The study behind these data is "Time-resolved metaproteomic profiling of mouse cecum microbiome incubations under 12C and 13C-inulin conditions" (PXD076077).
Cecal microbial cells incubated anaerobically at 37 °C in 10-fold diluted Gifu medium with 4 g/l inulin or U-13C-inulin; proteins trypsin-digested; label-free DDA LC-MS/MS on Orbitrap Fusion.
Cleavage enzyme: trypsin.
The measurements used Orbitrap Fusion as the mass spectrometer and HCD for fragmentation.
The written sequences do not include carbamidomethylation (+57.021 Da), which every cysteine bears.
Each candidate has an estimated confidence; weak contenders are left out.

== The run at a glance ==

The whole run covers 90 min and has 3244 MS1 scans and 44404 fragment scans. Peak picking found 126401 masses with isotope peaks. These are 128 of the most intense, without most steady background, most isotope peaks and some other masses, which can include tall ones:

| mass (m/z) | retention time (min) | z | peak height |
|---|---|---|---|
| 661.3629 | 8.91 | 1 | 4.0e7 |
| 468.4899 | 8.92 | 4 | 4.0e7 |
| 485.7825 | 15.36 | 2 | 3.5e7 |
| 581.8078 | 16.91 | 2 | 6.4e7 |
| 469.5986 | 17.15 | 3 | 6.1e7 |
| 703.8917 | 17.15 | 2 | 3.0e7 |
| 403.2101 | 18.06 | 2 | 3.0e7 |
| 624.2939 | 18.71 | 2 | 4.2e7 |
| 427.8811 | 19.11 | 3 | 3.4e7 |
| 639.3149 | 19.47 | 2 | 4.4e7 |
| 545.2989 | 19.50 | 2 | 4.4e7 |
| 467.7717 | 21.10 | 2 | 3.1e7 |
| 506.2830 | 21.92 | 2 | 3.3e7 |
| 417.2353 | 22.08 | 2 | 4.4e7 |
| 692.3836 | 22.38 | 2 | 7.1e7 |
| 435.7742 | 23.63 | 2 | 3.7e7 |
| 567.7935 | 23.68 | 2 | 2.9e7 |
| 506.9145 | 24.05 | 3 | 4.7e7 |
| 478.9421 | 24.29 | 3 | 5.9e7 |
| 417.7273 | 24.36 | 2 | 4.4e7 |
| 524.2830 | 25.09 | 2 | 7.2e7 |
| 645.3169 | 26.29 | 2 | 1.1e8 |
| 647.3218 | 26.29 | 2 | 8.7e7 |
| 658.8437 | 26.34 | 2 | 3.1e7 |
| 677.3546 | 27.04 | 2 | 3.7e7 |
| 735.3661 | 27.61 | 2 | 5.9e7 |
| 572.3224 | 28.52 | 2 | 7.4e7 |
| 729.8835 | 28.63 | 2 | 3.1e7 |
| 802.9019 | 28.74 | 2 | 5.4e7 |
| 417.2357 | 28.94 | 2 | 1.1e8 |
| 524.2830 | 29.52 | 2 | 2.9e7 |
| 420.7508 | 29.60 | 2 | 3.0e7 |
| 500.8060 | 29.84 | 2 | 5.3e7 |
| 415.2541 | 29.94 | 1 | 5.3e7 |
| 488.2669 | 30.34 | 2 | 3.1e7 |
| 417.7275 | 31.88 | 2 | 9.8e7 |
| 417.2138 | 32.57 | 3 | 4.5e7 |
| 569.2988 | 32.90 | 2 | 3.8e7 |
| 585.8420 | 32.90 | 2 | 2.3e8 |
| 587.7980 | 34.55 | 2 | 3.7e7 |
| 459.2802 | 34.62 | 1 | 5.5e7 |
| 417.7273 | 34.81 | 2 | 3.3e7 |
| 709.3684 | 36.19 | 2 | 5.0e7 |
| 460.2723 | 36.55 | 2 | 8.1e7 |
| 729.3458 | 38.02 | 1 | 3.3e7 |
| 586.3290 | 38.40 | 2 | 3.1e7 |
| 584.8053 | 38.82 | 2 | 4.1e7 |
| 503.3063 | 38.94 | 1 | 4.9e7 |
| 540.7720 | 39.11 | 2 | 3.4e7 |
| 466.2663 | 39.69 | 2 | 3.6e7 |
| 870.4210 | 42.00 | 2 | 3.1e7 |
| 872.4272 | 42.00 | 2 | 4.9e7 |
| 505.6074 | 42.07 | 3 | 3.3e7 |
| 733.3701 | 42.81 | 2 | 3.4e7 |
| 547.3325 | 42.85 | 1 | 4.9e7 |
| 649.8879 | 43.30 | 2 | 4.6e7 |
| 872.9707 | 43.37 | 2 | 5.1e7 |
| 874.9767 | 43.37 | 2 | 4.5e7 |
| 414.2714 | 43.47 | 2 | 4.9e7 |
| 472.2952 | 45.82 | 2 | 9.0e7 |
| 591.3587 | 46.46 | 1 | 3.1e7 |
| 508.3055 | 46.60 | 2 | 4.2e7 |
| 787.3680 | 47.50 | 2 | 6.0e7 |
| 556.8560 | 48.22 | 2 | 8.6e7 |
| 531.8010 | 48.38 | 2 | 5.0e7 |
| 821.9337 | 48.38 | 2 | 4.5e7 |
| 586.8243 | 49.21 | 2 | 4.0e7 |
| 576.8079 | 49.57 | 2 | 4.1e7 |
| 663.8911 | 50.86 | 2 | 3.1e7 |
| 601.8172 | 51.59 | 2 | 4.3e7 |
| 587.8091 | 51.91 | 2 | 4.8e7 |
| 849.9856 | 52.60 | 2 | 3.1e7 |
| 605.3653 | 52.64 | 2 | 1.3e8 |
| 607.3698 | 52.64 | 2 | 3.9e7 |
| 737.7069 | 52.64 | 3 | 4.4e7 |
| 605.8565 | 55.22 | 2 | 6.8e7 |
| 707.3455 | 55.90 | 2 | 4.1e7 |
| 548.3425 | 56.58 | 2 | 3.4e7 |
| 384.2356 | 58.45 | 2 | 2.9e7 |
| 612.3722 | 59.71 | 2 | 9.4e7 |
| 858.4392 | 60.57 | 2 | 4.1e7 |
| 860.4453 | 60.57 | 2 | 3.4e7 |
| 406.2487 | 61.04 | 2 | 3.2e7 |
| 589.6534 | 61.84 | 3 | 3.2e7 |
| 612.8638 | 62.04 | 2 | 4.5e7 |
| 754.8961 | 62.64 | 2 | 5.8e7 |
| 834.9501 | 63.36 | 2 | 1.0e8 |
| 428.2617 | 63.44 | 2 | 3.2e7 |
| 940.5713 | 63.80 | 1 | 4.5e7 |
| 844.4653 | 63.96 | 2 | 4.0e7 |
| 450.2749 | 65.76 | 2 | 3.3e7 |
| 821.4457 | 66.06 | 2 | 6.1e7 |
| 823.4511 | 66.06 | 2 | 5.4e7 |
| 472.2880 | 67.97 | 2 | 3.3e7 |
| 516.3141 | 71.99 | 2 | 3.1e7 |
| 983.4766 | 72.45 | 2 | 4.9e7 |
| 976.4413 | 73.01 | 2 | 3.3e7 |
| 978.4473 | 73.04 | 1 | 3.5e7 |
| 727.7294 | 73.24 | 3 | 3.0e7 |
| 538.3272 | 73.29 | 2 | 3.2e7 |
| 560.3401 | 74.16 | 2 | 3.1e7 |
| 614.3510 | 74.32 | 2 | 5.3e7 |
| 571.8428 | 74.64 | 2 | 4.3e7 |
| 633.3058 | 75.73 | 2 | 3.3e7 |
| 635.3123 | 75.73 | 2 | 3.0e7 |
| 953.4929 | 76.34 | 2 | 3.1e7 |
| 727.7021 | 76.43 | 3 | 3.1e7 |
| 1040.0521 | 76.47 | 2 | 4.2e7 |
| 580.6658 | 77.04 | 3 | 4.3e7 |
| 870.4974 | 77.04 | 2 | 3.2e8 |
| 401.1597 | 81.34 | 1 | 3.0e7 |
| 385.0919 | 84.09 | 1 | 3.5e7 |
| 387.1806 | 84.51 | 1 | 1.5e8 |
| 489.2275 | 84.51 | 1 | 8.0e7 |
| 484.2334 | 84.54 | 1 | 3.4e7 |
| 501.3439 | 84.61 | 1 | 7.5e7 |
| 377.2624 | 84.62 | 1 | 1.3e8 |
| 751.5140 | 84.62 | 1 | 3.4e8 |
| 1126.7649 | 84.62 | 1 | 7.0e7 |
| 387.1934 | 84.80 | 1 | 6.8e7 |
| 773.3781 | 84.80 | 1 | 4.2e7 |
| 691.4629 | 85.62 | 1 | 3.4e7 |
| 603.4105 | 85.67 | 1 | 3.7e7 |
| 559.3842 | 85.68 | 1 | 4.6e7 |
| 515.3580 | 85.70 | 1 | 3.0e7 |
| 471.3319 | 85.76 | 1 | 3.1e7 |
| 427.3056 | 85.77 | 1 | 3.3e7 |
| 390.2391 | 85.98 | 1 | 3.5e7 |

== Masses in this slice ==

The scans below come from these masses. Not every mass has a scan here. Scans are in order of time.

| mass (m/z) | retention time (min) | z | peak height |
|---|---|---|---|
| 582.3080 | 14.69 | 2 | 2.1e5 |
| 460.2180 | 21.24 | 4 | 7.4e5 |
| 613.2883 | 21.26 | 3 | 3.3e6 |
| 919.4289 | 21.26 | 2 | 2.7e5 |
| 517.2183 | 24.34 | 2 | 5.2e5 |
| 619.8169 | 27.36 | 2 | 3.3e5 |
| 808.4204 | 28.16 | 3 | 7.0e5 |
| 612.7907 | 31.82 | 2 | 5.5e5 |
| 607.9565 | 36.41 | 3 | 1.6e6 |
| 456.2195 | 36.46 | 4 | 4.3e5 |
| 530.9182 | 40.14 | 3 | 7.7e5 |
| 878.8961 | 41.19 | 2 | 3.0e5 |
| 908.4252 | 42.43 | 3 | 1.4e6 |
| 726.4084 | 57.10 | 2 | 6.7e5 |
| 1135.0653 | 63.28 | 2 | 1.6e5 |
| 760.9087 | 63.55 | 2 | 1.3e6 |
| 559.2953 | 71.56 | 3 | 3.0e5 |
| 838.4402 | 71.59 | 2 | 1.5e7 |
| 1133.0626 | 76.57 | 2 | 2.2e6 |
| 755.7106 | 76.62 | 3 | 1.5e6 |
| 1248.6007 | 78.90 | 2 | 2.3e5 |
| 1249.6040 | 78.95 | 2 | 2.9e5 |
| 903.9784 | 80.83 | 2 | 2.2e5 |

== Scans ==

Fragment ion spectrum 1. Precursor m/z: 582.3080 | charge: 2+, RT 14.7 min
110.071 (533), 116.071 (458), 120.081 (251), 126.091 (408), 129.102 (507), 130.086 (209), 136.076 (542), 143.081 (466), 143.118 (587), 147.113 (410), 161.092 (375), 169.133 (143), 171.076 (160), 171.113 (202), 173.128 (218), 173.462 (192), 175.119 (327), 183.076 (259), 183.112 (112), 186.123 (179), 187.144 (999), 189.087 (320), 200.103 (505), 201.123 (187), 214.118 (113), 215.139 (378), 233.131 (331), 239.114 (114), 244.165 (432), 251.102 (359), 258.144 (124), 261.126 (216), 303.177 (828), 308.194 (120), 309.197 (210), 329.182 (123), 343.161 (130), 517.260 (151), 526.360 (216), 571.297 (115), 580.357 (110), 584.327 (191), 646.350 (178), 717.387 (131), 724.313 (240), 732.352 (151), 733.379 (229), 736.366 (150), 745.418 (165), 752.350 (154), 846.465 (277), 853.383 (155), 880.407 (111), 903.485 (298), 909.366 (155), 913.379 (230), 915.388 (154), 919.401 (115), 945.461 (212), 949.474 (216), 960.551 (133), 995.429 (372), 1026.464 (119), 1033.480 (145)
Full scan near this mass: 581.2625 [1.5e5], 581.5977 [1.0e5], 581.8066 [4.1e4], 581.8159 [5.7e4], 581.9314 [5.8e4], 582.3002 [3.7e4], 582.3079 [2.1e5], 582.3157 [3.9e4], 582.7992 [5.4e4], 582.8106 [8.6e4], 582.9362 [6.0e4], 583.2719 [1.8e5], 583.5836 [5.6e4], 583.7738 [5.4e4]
Peak annotations: y1 (147.113), y7 (733.379), y8 (846.465), y9 (903.485), b2 (261.126), y1-H2O (129.102), y1-NH3 (130.086), y2-NH3 (201.123), y3-NH3 (329.182), a2 (233.131)
Interpretation: M[+15.9949]LGITTNAQAK
Match probability: 90%

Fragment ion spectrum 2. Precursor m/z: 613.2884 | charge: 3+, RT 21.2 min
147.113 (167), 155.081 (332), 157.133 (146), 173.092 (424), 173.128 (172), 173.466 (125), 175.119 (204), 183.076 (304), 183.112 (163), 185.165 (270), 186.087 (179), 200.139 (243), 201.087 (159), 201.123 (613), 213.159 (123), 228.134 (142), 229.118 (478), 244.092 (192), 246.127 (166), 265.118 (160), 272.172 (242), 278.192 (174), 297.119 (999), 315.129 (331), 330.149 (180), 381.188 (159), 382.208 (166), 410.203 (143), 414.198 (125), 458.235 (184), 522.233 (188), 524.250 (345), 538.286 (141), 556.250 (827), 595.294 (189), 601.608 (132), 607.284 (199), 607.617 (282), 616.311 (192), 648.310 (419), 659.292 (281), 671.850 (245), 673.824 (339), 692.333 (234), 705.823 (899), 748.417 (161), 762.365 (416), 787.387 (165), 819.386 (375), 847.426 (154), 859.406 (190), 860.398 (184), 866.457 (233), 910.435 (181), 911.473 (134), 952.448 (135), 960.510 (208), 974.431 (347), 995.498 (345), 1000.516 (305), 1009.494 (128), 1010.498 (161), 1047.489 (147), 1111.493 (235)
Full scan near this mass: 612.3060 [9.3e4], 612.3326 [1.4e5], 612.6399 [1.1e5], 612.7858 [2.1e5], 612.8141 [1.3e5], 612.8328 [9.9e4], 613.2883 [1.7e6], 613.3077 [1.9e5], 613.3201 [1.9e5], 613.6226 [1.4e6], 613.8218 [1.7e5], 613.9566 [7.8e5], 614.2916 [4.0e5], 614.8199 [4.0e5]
Peak annotations: y1 (175.119), y4 (522.233), y5 (659.292), y5²⁺ (330.149), y7 (859.406), y8 (974.431), y9 (1111.493), y9²⁺ (556.250), y11²⁺ (648.310), y12²⁺ (705.823), y13²⁺ (762.365), b3 (315.129), y4-CH4SO (458.235), y5-CH4SO (595.294), y8-CH4SO (910.435), y9-CH4SO (1047.489), y9-CH4SO²⁺ (524.250), y11-CH4SO²⁺ (616.311), y12-CH4SO²⁺ (673.824), b3-H2O (297.119), b4-H2O (410.203), precursor-H2O³⁺ (607.284), precursor-NH3³⁺ (607.617), internal-QGLD (414.198)
Interpretation: EQGLDAIHDTVHEM[+15.9949]AR
Match probability: 98%

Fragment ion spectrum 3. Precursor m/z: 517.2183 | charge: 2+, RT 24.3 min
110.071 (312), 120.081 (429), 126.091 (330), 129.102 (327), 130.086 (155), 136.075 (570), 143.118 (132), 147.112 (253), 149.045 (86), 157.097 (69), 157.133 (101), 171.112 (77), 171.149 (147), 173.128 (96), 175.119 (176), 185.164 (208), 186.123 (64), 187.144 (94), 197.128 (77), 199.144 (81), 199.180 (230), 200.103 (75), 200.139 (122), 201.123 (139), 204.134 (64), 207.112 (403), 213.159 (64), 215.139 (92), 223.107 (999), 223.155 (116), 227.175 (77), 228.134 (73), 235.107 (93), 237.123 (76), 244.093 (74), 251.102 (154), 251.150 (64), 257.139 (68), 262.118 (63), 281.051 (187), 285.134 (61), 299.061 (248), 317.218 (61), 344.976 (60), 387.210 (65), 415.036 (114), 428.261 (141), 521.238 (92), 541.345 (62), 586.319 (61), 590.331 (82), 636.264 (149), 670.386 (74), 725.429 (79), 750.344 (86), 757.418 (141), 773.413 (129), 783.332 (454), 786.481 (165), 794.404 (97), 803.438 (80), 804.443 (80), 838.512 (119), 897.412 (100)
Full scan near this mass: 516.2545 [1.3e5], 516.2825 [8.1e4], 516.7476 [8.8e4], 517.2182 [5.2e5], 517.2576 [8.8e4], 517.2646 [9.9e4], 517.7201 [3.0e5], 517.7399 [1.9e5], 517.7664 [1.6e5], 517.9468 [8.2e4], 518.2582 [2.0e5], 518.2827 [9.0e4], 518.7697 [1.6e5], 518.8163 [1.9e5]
Peak annotations: y1 (147.112), y4 (521.238), y5 (636.264), y6 (783.332), b2 (251.102), y1-H2O (129.102), y1-NH3 (130.086), a2 (223.107), Imm-F (120.081), Imm-Y (136.075)
Interpretation: SYFDENMK
Match probability: 98%

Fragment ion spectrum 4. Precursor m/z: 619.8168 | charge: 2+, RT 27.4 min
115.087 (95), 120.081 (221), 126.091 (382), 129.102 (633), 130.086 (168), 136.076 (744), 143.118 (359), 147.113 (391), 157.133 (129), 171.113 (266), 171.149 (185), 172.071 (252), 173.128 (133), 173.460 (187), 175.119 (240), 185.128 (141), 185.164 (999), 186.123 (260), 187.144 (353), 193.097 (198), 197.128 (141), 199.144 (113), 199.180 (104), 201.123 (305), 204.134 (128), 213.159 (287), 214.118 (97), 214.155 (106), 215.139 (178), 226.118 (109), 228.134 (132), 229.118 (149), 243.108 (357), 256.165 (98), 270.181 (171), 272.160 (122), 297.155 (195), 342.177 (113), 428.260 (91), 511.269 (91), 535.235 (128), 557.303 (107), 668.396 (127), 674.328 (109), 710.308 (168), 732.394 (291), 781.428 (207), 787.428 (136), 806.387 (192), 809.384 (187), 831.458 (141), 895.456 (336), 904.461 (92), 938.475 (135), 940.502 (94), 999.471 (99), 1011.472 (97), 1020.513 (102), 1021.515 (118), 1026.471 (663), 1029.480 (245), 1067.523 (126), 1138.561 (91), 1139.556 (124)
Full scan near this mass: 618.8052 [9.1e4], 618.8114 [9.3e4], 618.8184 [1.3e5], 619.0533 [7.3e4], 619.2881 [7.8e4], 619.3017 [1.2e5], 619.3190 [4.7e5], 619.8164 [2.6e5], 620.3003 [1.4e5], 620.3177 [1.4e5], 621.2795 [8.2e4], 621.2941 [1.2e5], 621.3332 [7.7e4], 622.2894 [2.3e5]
Peak annotations: y1 (147.113), y2 (204.134), y5 (535.235), y8 (806.387), y10 (1026.471), y11 (1139.556), b2 (213.159), b3 (270.181), y1-H2O (129.102), y1-NH3 (130.086), y2-H2O (186.123), a2 (185.164), internal-GTI (272.160), Imm-Y (136.076)
Interpretation: VIGYGTISEDGK
Match probability: 99%

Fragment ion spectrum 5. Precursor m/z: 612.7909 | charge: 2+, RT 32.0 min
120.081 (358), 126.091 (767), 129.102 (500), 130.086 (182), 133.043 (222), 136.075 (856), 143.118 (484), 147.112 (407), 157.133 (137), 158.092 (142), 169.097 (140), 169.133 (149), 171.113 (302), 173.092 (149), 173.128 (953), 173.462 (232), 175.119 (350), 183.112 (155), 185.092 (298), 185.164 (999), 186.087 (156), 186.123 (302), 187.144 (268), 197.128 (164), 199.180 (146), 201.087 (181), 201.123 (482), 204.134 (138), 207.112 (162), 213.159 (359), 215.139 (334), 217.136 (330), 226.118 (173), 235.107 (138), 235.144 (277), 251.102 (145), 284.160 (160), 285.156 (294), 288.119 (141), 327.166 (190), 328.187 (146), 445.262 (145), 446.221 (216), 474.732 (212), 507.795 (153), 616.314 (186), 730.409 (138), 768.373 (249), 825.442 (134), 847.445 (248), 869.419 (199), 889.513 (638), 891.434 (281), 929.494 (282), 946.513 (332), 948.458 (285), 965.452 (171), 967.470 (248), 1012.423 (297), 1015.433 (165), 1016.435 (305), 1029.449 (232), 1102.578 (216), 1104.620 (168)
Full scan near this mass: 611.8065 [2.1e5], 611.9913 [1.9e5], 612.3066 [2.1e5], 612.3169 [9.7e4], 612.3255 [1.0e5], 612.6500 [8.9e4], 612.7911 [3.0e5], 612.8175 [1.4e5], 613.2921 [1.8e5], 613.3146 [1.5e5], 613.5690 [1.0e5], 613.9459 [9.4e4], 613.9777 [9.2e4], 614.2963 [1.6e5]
Peak annotations: y1 (175.119), y8 (1012.423), b2 (213.159), b3 (328.187), y1-NH3 (158.092), a2 (185.164), Imm-Y (136.075)
Interpretation: IVDYLDDESR
Match probability: 90%

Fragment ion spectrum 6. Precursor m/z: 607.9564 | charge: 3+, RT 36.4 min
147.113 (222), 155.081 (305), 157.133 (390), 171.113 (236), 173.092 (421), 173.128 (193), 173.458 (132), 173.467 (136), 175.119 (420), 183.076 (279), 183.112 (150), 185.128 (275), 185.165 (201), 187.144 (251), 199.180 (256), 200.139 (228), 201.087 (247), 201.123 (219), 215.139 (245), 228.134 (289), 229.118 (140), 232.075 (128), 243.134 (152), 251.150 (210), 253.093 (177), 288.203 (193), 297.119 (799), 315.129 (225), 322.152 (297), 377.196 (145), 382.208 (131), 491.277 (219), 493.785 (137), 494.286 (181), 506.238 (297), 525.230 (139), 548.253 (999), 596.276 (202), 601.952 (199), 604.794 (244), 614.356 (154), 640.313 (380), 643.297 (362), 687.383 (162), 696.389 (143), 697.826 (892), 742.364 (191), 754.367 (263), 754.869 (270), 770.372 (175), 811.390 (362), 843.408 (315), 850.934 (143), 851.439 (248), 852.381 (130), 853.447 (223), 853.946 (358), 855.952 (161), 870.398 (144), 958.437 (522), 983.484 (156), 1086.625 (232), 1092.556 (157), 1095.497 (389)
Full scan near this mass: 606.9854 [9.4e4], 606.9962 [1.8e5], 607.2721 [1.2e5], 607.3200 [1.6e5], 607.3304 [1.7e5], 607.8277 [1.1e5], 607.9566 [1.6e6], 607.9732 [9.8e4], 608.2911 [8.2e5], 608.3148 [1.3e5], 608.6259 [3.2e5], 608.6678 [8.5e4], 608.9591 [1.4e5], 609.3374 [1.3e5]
Against scan 2, this peptide measures about 16.00 Da lighter. The peaks in common include scan 2's b3 and y1. Shifted by that mass, divided by the ion's charge: that scan's y4 to 506.238, y5 to 643.297, y5²⁺ to 322.152, y7 to 843.408, y8 to 958.437.
Peak annotations: y1 (175.119), y3 (377.196), y4 (506.238), y5 (643.297), y5²⁺ (322.152), y6 (742.364), y7 (843.408), y8 (958.437), y9 (1095.497), y9²⁺ (548.253), y10²⁺ (604.794), y11²⁺ (640.313), y12²⁺ (697.826), y13²⁺ (754.367), b3 (315.129), b3-H2O (297.119), b5-H2O (525.230), precursor-H2O³⁺ (601.952), internal-AI-CO (157.133), internal-GL (171.113), internal-TV-CO (173.128), internal-TV-H2O (183.112), internal-AI (185.128), internal-TV (201.123), internal-LD (229.118), internal-IH (251.150), internal-HD (253.093), y13²⁺ M+1 (754.869)
Interpretation: EQGLDAIHDTVHEMAR
Match probability: 99%

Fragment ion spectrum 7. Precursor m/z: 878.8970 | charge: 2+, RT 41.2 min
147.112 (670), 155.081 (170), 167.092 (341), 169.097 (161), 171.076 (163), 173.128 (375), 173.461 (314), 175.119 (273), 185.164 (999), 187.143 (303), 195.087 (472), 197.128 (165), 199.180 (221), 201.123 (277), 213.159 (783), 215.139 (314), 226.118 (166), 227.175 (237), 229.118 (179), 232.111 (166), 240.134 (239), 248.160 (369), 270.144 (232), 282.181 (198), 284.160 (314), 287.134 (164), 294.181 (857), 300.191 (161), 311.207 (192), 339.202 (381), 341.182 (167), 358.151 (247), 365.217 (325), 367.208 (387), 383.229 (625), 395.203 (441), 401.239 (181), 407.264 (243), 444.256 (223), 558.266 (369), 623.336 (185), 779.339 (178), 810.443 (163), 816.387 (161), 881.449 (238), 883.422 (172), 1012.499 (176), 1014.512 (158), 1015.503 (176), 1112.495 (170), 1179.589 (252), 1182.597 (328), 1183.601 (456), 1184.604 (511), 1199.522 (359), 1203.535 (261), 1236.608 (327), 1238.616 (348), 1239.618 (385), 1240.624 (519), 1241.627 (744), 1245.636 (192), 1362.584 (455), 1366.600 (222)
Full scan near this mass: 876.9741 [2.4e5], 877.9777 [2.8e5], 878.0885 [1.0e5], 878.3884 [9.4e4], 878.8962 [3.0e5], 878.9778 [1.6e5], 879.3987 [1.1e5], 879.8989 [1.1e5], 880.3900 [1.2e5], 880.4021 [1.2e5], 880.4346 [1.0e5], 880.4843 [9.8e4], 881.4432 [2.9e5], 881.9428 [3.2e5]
Peak annotations: y1 (147.112), y2 (294.181), y3 (407.264), y5 (623.336), y7 (883.422), y9 (1112.495), y10 (1199.522), y11 (1362.584), b2 (201.123), b4 (395.203), b5 (558.266), b3-H2O (240.134), a2 (173.128), a4 (367.208), internal-GHY (358.151)
Interpretation: TVGHYSNDEMSEIFK
Match probability: 99%

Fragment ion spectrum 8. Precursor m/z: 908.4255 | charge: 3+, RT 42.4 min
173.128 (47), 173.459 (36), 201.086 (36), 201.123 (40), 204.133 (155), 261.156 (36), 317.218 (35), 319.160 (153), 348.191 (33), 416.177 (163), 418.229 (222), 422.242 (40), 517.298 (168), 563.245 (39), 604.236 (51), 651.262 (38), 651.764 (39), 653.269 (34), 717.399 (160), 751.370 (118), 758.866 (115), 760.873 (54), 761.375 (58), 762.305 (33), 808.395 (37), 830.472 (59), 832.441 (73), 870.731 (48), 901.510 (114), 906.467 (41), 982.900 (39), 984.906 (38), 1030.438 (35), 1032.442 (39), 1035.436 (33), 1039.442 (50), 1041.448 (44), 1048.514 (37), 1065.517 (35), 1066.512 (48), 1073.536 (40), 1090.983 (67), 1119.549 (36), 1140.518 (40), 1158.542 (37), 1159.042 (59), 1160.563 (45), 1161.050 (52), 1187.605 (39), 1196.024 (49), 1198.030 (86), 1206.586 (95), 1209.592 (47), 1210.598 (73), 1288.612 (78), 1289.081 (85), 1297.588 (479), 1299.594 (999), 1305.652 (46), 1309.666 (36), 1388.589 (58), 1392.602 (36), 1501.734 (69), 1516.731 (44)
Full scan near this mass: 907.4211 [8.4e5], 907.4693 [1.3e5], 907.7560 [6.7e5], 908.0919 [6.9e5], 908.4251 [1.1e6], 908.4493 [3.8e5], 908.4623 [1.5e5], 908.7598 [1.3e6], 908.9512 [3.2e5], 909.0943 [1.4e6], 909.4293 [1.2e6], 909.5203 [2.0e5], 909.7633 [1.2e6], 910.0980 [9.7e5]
Peak annotations: b5 (604.236), b7 (762.305), b12 (1388.589), b18²⁺ (982.900), b19²⁺ (1039.442), b22²⁺ (1196.024), y21-H2O²⁺ (1119.549), b19-H2O²⁺ (1030.438)
Interpretation: YDSTHGTFNHEVSATDDSIVVDGKK selected as M+1
Match probability: 50%
Next best: something unlisted [50%]

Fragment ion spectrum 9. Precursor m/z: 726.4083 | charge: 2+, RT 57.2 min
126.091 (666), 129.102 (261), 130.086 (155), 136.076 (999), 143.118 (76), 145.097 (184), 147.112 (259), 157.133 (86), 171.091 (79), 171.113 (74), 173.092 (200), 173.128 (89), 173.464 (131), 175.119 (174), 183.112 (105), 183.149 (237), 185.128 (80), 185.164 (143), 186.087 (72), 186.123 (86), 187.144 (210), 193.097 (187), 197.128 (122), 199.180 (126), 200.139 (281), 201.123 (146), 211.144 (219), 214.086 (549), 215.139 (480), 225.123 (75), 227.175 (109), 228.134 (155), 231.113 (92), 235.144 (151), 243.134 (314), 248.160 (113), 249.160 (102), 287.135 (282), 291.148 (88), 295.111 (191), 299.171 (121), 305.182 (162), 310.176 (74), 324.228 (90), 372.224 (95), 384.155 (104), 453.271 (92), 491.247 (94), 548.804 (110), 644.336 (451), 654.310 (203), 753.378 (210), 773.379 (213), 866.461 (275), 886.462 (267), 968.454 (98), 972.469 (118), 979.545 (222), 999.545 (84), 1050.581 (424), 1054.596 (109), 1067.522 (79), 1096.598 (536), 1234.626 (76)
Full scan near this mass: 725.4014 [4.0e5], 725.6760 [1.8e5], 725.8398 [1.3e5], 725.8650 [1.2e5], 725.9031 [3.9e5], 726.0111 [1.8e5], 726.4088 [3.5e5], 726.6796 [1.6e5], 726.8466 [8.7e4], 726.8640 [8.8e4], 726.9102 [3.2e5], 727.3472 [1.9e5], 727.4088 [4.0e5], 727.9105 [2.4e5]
Peak annotations: y1 (175.119), y6 (644.336), y7 (773.379), y8 (886.462), y9 (999.545), y10 (1096.598), y10²⁺ (548.804), b2 (243.134), b4 (453.271), y2-NH3 (287.135), b2-H2O (225.123), a2 (215.139), internal-ILP (324.228)
Interpretation: EILPLIEPGVSER
Match probability: 99%

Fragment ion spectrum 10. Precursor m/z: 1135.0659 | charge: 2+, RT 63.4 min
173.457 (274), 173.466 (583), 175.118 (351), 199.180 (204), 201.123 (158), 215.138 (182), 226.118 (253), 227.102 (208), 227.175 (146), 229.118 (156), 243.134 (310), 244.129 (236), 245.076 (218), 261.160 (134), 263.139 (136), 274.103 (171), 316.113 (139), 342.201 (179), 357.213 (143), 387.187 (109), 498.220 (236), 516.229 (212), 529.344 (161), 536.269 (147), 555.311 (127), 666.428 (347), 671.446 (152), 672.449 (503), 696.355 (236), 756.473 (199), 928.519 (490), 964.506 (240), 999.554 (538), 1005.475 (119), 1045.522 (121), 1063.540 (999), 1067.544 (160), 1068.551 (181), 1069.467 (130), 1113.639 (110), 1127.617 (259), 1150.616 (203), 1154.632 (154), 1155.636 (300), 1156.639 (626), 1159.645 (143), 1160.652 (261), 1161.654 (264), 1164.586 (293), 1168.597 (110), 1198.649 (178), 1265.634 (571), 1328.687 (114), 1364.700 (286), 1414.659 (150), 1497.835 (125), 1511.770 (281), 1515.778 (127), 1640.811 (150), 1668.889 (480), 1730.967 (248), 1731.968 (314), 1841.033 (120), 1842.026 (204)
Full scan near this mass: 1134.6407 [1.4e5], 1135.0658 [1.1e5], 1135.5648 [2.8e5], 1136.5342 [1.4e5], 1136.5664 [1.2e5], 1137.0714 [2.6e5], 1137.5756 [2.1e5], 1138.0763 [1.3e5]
Peak annotations: y6 (696.355), y10 (1063.540), y11 (1164.586), y12 (1265.634), y13 (1364.700), y14 (1511.770), y15 (1640.811), b2 (243.134), b5 (516.229), y3-H2O (357.213), y10-H2O (1045.522), b5-H2O (498.220), a2 (215.138), internal-TGD (274.103), internal-TGDL (387.187)
Interpretation: LETGDLEFVTTPGNVGTYEVK
Match probability: 90%

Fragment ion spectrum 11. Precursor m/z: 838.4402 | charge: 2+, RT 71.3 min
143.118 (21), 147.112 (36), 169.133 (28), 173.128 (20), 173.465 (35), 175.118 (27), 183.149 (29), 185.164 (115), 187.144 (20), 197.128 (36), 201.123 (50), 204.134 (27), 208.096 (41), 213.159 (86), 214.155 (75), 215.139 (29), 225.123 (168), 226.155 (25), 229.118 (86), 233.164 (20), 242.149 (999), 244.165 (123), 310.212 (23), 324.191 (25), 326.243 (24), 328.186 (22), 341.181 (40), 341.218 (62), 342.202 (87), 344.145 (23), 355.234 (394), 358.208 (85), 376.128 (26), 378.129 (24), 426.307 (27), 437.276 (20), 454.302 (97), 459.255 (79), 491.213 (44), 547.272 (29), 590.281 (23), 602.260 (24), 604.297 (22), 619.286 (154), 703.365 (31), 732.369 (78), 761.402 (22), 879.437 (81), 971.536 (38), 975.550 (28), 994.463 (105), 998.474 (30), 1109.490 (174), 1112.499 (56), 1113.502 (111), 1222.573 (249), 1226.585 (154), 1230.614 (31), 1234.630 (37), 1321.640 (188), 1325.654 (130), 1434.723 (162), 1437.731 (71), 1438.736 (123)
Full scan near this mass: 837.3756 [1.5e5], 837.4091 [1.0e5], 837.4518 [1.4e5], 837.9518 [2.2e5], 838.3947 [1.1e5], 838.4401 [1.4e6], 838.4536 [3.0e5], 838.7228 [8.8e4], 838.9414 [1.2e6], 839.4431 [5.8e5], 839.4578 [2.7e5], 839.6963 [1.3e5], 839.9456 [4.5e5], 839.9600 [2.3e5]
Peak annotations: y1 (147.112), y2 (244.165), y3 (358.208), y4 (459.255), y5 (619.286), y6 (732.369), y7 (879.437), y8 (994.463), y9 (1109.490), y10 (1222.573), y11 (1321.640), y12 (1434.723), b2 (242.149), b3 (355.234), b4 (454.302), y2-H2O (226.155), y3-NH3 (341.181), y5-NH3 (602.260), b2-NH3 (225.123), b4-NH3 (437.276), a2 (214.155), a4 (426.307), internal-IV-CO (185.164), internal-LD-CO (201.123), internal-IV (213.159), internal-LD (229.118), internal-IVL (326.243), internal-VLD (328.186), internal-QIV (341.218), internal-LDD (344.145), internal-CTN (376.128), internal-DDF (378.129), internal-LDDF (491.213)
Interpretation: IQIVLDDFICTNPK
Match probability: 99%

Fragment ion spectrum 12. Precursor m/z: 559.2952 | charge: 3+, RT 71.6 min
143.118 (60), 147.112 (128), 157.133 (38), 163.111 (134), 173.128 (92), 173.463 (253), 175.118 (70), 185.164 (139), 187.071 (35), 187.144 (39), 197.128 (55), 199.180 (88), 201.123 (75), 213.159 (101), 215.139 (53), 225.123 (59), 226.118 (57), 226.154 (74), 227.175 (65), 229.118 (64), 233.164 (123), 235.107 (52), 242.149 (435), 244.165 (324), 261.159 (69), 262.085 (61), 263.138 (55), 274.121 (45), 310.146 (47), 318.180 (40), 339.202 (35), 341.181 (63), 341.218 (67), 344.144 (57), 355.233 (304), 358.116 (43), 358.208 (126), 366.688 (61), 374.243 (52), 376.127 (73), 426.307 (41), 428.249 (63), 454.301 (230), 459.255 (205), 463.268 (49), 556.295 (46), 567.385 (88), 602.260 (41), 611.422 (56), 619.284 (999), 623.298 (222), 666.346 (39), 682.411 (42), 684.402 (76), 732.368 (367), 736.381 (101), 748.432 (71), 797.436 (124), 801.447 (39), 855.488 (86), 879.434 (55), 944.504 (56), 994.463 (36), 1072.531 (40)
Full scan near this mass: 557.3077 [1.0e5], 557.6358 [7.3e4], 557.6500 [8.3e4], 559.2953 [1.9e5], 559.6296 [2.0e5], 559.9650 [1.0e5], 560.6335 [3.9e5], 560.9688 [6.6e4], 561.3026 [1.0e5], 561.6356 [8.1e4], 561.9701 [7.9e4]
Same neutral mass as scan 11, at another charge and at about the same time. Shared peaks include scan 11's y1, y2, y3, y4, y5, y6, y7 and y8.
Peak annotations: y1 (147.112), y2 (244.165), y3 (358.208), y4 (459.255), y5 (619.284), y5²⁺ (310.146), y6 (732.368), y6²⁺ (366.688), y7 (879.434), y8 (994.463), b2 (242.149), b3 (355.233), b4 (454.301), b5 (567.385), b6 (682.411), b7 (797.436), b8 (944.504), y2-H2O (226.154), y3-NH3 (341.181), y5-NH3 (602.260), b2-NH3 (225.123), a4 (426.307), internal-IV-CO (185.164), internal-LD-CO (201.123), internal-IV (213.159), internal-LD (229.118), internal-FI-CO (233.164), internal-FI (261.159), internal-CT (262.085), internal-IC (274.121), internal-QIV (341.218), internal-LDD (344.144), internal-CTN-H2O (358.116), internal-CTN (376.127)
Interpretation: IQIVLDDFICTNPK
Match probability: 99%

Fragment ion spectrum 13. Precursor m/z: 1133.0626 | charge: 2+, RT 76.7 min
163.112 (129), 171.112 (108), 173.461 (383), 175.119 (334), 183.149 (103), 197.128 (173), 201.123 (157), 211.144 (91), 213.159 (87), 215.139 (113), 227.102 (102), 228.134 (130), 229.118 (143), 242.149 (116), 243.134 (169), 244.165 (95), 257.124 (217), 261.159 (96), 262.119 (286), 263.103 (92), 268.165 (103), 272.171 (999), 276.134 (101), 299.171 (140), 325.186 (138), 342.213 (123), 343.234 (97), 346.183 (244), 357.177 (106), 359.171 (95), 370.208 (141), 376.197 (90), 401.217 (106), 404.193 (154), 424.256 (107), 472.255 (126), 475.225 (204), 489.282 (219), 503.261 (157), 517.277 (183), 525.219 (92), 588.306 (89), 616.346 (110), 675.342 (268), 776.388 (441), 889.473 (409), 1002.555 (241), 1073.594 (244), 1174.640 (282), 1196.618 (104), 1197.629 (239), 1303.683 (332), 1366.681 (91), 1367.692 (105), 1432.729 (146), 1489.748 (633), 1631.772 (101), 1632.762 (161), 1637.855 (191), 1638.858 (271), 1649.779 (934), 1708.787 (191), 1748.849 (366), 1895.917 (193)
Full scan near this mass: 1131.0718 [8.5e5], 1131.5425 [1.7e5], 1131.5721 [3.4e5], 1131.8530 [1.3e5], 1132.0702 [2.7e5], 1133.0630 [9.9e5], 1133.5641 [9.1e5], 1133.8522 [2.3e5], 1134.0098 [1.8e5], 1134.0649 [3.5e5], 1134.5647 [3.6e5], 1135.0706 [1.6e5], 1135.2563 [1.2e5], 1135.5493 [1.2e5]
Peak annotations: y1 (175.119), y3 (346.183), y4 (475.225), y5 (588.306), y6 (675.342), y8 (889.473), y9 (1002.555), y10 (1073.594), y11 (1174.640), y12 (1303.683), y13 (1432.729), y15 (1649.779), y16 (1748.849), y17 (1895.917), b2 (171.112), b3 (242.149), b4 (299.171), b5 (370.208), b6 (517.277), b7 (616.346), y15-H2O (1631.772), y15-NH3 (1632.762), a5 (342.213), a6 (489.282), internal-LT-H2O (197.128), internal-SI (201.123), internal-LT (215.139), internal-IE (243.134), internal-GAGA (257.124), internal-GAF (276.134)
Interpretation: LGAGAFVCGEETALLTSIEGNR
Match probability: 99%

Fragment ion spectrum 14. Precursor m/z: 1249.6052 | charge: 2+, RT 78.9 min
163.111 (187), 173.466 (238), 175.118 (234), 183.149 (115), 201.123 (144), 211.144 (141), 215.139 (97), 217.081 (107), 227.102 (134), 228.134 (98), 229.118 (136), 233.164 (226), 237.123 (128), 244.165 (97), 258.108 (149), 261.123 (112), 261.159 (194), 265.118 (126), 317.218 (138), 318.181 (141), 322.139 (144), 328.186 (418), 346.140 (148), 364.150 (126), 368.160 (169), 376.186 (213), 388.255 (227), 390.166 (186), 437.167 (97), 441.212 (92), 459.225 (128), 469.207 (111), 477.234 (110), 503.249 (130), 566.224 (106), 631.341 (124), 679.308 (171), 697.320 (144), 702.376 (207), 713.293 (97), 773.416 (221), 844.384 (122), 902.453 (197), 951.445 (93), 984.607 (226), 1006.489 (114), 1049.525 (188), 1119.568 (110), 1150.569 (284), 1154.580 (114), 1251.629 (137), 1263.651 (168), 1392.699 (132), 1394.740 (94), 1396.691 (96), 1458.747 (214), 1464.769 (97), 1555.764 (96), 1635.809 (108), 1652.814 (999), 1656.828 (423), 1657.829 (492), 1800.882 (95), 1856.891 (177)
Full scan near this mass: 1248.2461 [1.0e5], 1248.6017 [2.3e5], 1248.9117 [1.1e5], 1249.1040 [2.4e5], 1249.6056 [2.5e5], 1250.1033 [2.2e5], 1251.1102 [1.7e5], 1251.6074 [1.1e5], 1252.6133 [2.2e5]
Peak annotations: y3 (317.218), y4 (388.255), y6 (631.341), y7 (702.376), y8 (773.416), y9 (902.453), y10 (1049.525), y11 (1150.569), y12 (1263.651), y13 (1392.699), y14 (1555.764), y15 (1652.814), y17 (1856.891), b2 (261.159), b3 (376.186), b4 (477.234), b6 (697.320), b7 (844.384), b4-H2O (459.225), b6-H2O (679.308), a2 (233.164), internal-LT (215.139), internal-DT (217.081), internal-TY-CO (237.123), internal-PY (261.123), internal-TY (265.118), internal-TYG (322.139), internal-FDT-H2O (346.140), internal-FDT (364.150), internal-YGF (368.160), internal-PYE (390.166), internal-DTYG (437.167), internal-TYGF (469.207), internal-PYEL (503.249)
Interpretation: LFDTYGFPYELTFEAAQDAGLK selected as M+2
Match probability: 99%

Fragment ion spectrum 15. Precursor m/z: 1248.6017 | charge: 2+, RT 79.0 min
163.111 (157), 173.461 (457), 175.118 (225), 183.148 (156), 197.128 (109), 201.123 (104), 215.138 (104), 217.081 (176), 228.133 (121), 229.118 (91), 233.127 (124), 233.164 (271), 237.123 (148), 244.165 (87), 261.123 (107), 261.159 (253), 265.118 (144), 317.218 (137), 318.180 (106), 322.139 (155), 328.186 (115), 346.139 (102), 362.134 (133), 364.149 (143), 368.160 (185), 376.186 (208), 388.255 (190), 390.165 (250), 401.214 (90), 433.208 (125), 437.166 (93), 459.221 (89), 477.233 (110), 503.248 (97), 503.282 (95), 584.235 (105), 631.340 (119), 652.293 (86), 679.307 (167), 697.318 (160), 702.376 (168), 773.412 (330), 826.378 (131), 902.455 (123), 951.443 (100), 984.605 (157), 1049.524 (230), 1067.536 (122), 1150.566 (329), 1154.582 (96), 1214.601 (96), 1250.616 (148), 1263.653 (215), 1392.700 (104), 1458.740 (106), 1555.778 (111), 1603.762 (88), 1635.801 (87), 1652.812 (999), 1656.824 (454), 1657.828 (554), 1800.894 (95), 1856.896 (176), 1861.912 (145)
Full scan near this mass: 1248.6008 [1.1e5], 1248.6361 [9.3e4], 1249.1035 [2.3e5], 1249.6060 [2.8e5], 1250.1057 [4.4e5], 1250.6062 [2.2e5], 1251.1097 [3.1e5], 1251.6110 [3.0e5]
Peak annotations: y3 (317.218), y4 (388.255), y5 (503.282), y6 (631.340), y7 (702.376), y8 (773.412), y9 (902.455), y10 (1049.524), y11 (1150.566), y12 (1263.653), y13 (1392.700), y15 (1652.812), y17 (1856.896), b2 (261.159), b3 (376.186), b4 (477.233), b6 (697.318), b4-H2O (459.221), b6-H2O (679.307), b7-H2O (826.378), a2 (233.164), internal-LT-H2O (197.128), internal-LT (215.138), internal-DT (217.081), internal-PY-CO (233.127), internal-TY-CO (237.123), internal-PY (261.123), internal-TY (265.118), internal-TYG (322.139), internal-FDT-H2O (346.139), internal-FDT (364.149), internal-YGF (368.160), internal-PYE (390.165), internal-DTYG (437.166), internal-PYEL (503.248)
Interpretation: LFDTYGFPYELTFEAAQDAGLK
Match probability: 99%

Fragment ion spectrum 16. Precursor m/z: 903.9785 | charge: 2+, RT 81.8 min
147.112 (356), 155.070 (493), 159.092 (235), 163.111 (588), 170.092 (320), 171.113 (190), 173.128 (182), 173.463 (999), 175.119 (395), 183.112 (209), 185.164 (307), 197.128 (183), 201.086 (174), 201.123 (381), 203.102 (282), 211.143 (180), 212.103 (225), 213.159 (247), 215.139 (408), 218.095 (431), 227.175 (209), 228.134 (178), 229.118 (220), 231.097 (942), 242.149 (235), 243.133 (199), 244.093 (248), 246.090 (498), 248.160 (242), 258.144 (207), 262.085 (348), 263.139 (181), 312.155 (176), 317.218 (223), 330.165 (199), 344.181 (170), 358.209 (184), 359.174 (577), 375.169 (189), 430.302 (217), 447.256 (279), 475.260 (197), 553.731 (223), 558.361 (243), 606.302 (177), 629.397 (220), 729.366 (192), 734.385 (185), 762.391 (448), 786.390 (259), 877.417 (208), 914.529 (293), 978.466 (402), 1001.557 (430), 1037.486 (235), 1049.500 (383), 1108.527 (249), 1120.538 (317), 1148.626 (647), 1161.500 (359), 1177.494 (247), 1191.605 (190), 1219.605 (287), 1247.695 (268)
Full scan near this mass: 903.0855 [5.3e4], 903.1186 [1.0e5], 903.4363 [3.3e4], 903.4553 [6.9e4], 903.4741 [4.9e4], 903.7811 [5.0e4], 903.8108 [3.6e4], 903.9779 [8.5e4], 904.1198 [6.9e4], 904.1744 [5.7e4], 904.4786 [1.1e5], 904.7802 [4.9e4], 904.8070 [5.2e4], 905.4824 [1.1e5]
Peak annotations: y1 (147.112), y3 (317.218), y4 (430.302), y6 (558.361), y7 (629.397), y10 (914.529), y11 (1001.557), y12 (1148.626), y13 (1247.695), b2 (231.097), b3 (344.181), a2 (203.102), internal-IAG (242.149), internal-EIS-H2O (312.155), internal-EIS (330.165)
Interpretation: TEISEVFSGDIAGAIGLK
Match probability: 99%

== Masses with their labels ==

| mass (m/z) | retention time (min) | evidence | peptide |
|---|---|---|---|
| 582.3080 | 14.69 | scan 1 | M[+15.9949]LGITTNAQAK |
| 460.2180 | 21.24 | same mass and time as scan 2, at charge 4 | EQGLDAIHDTVHEM[+15.9949]AR |
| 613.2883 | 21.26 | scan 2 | EQGLDAIHDTVHEM[+15.9949]AR |
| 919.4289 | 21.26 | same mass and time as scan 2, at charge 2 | EQGLDAIHDTVHEM[+15.9949]AR |
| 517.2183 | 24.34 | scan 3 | SYFDENMK |
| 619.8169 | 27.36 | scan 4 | VIGYGTISEDGK |
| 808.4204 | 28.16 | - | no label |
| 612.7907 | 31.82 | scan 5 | IVDYLDDESR |
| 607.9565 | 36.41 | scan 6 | EQGLDAIHDTVHEMAR |
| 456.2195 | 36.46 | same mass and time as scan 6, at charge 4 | EQGLDAIHDTVHEMAR |
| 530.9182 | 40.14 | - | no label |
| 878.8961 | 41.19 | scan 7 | TVGHYSNDEMSEIFK |
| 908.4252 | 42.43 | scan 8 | YDSTHGTFNHEVSATDDSIVVDGKK selected as M+1 (only a guess) |
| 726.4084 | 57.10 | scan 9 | EILPLIEPGVSER |
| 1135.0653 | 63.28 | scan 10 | LETGDLEFVTTPGNVGTYEVK |
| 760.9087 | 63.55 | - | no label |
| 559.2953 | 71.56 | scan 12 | IQIVLDDFICTNPK |
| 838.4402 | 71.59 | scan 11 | IQIVLDDFICTNPK |
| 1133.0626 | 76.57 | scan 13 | LGAGAFVCGEETALLTSIEGNR |
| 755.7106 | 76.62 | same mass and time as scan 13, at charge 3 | LGAGAFVCGEETALLTSIEGNR |
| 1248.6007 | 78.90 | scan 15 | LFDTYGFPYELTFEAAQDAGLK |
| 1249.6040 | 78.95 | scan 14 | LFDTYGFPYELTFEAAQDAGLK selected as M+2 |
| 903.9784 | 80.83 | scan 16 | TEISEVFSGDIAGAIGLK |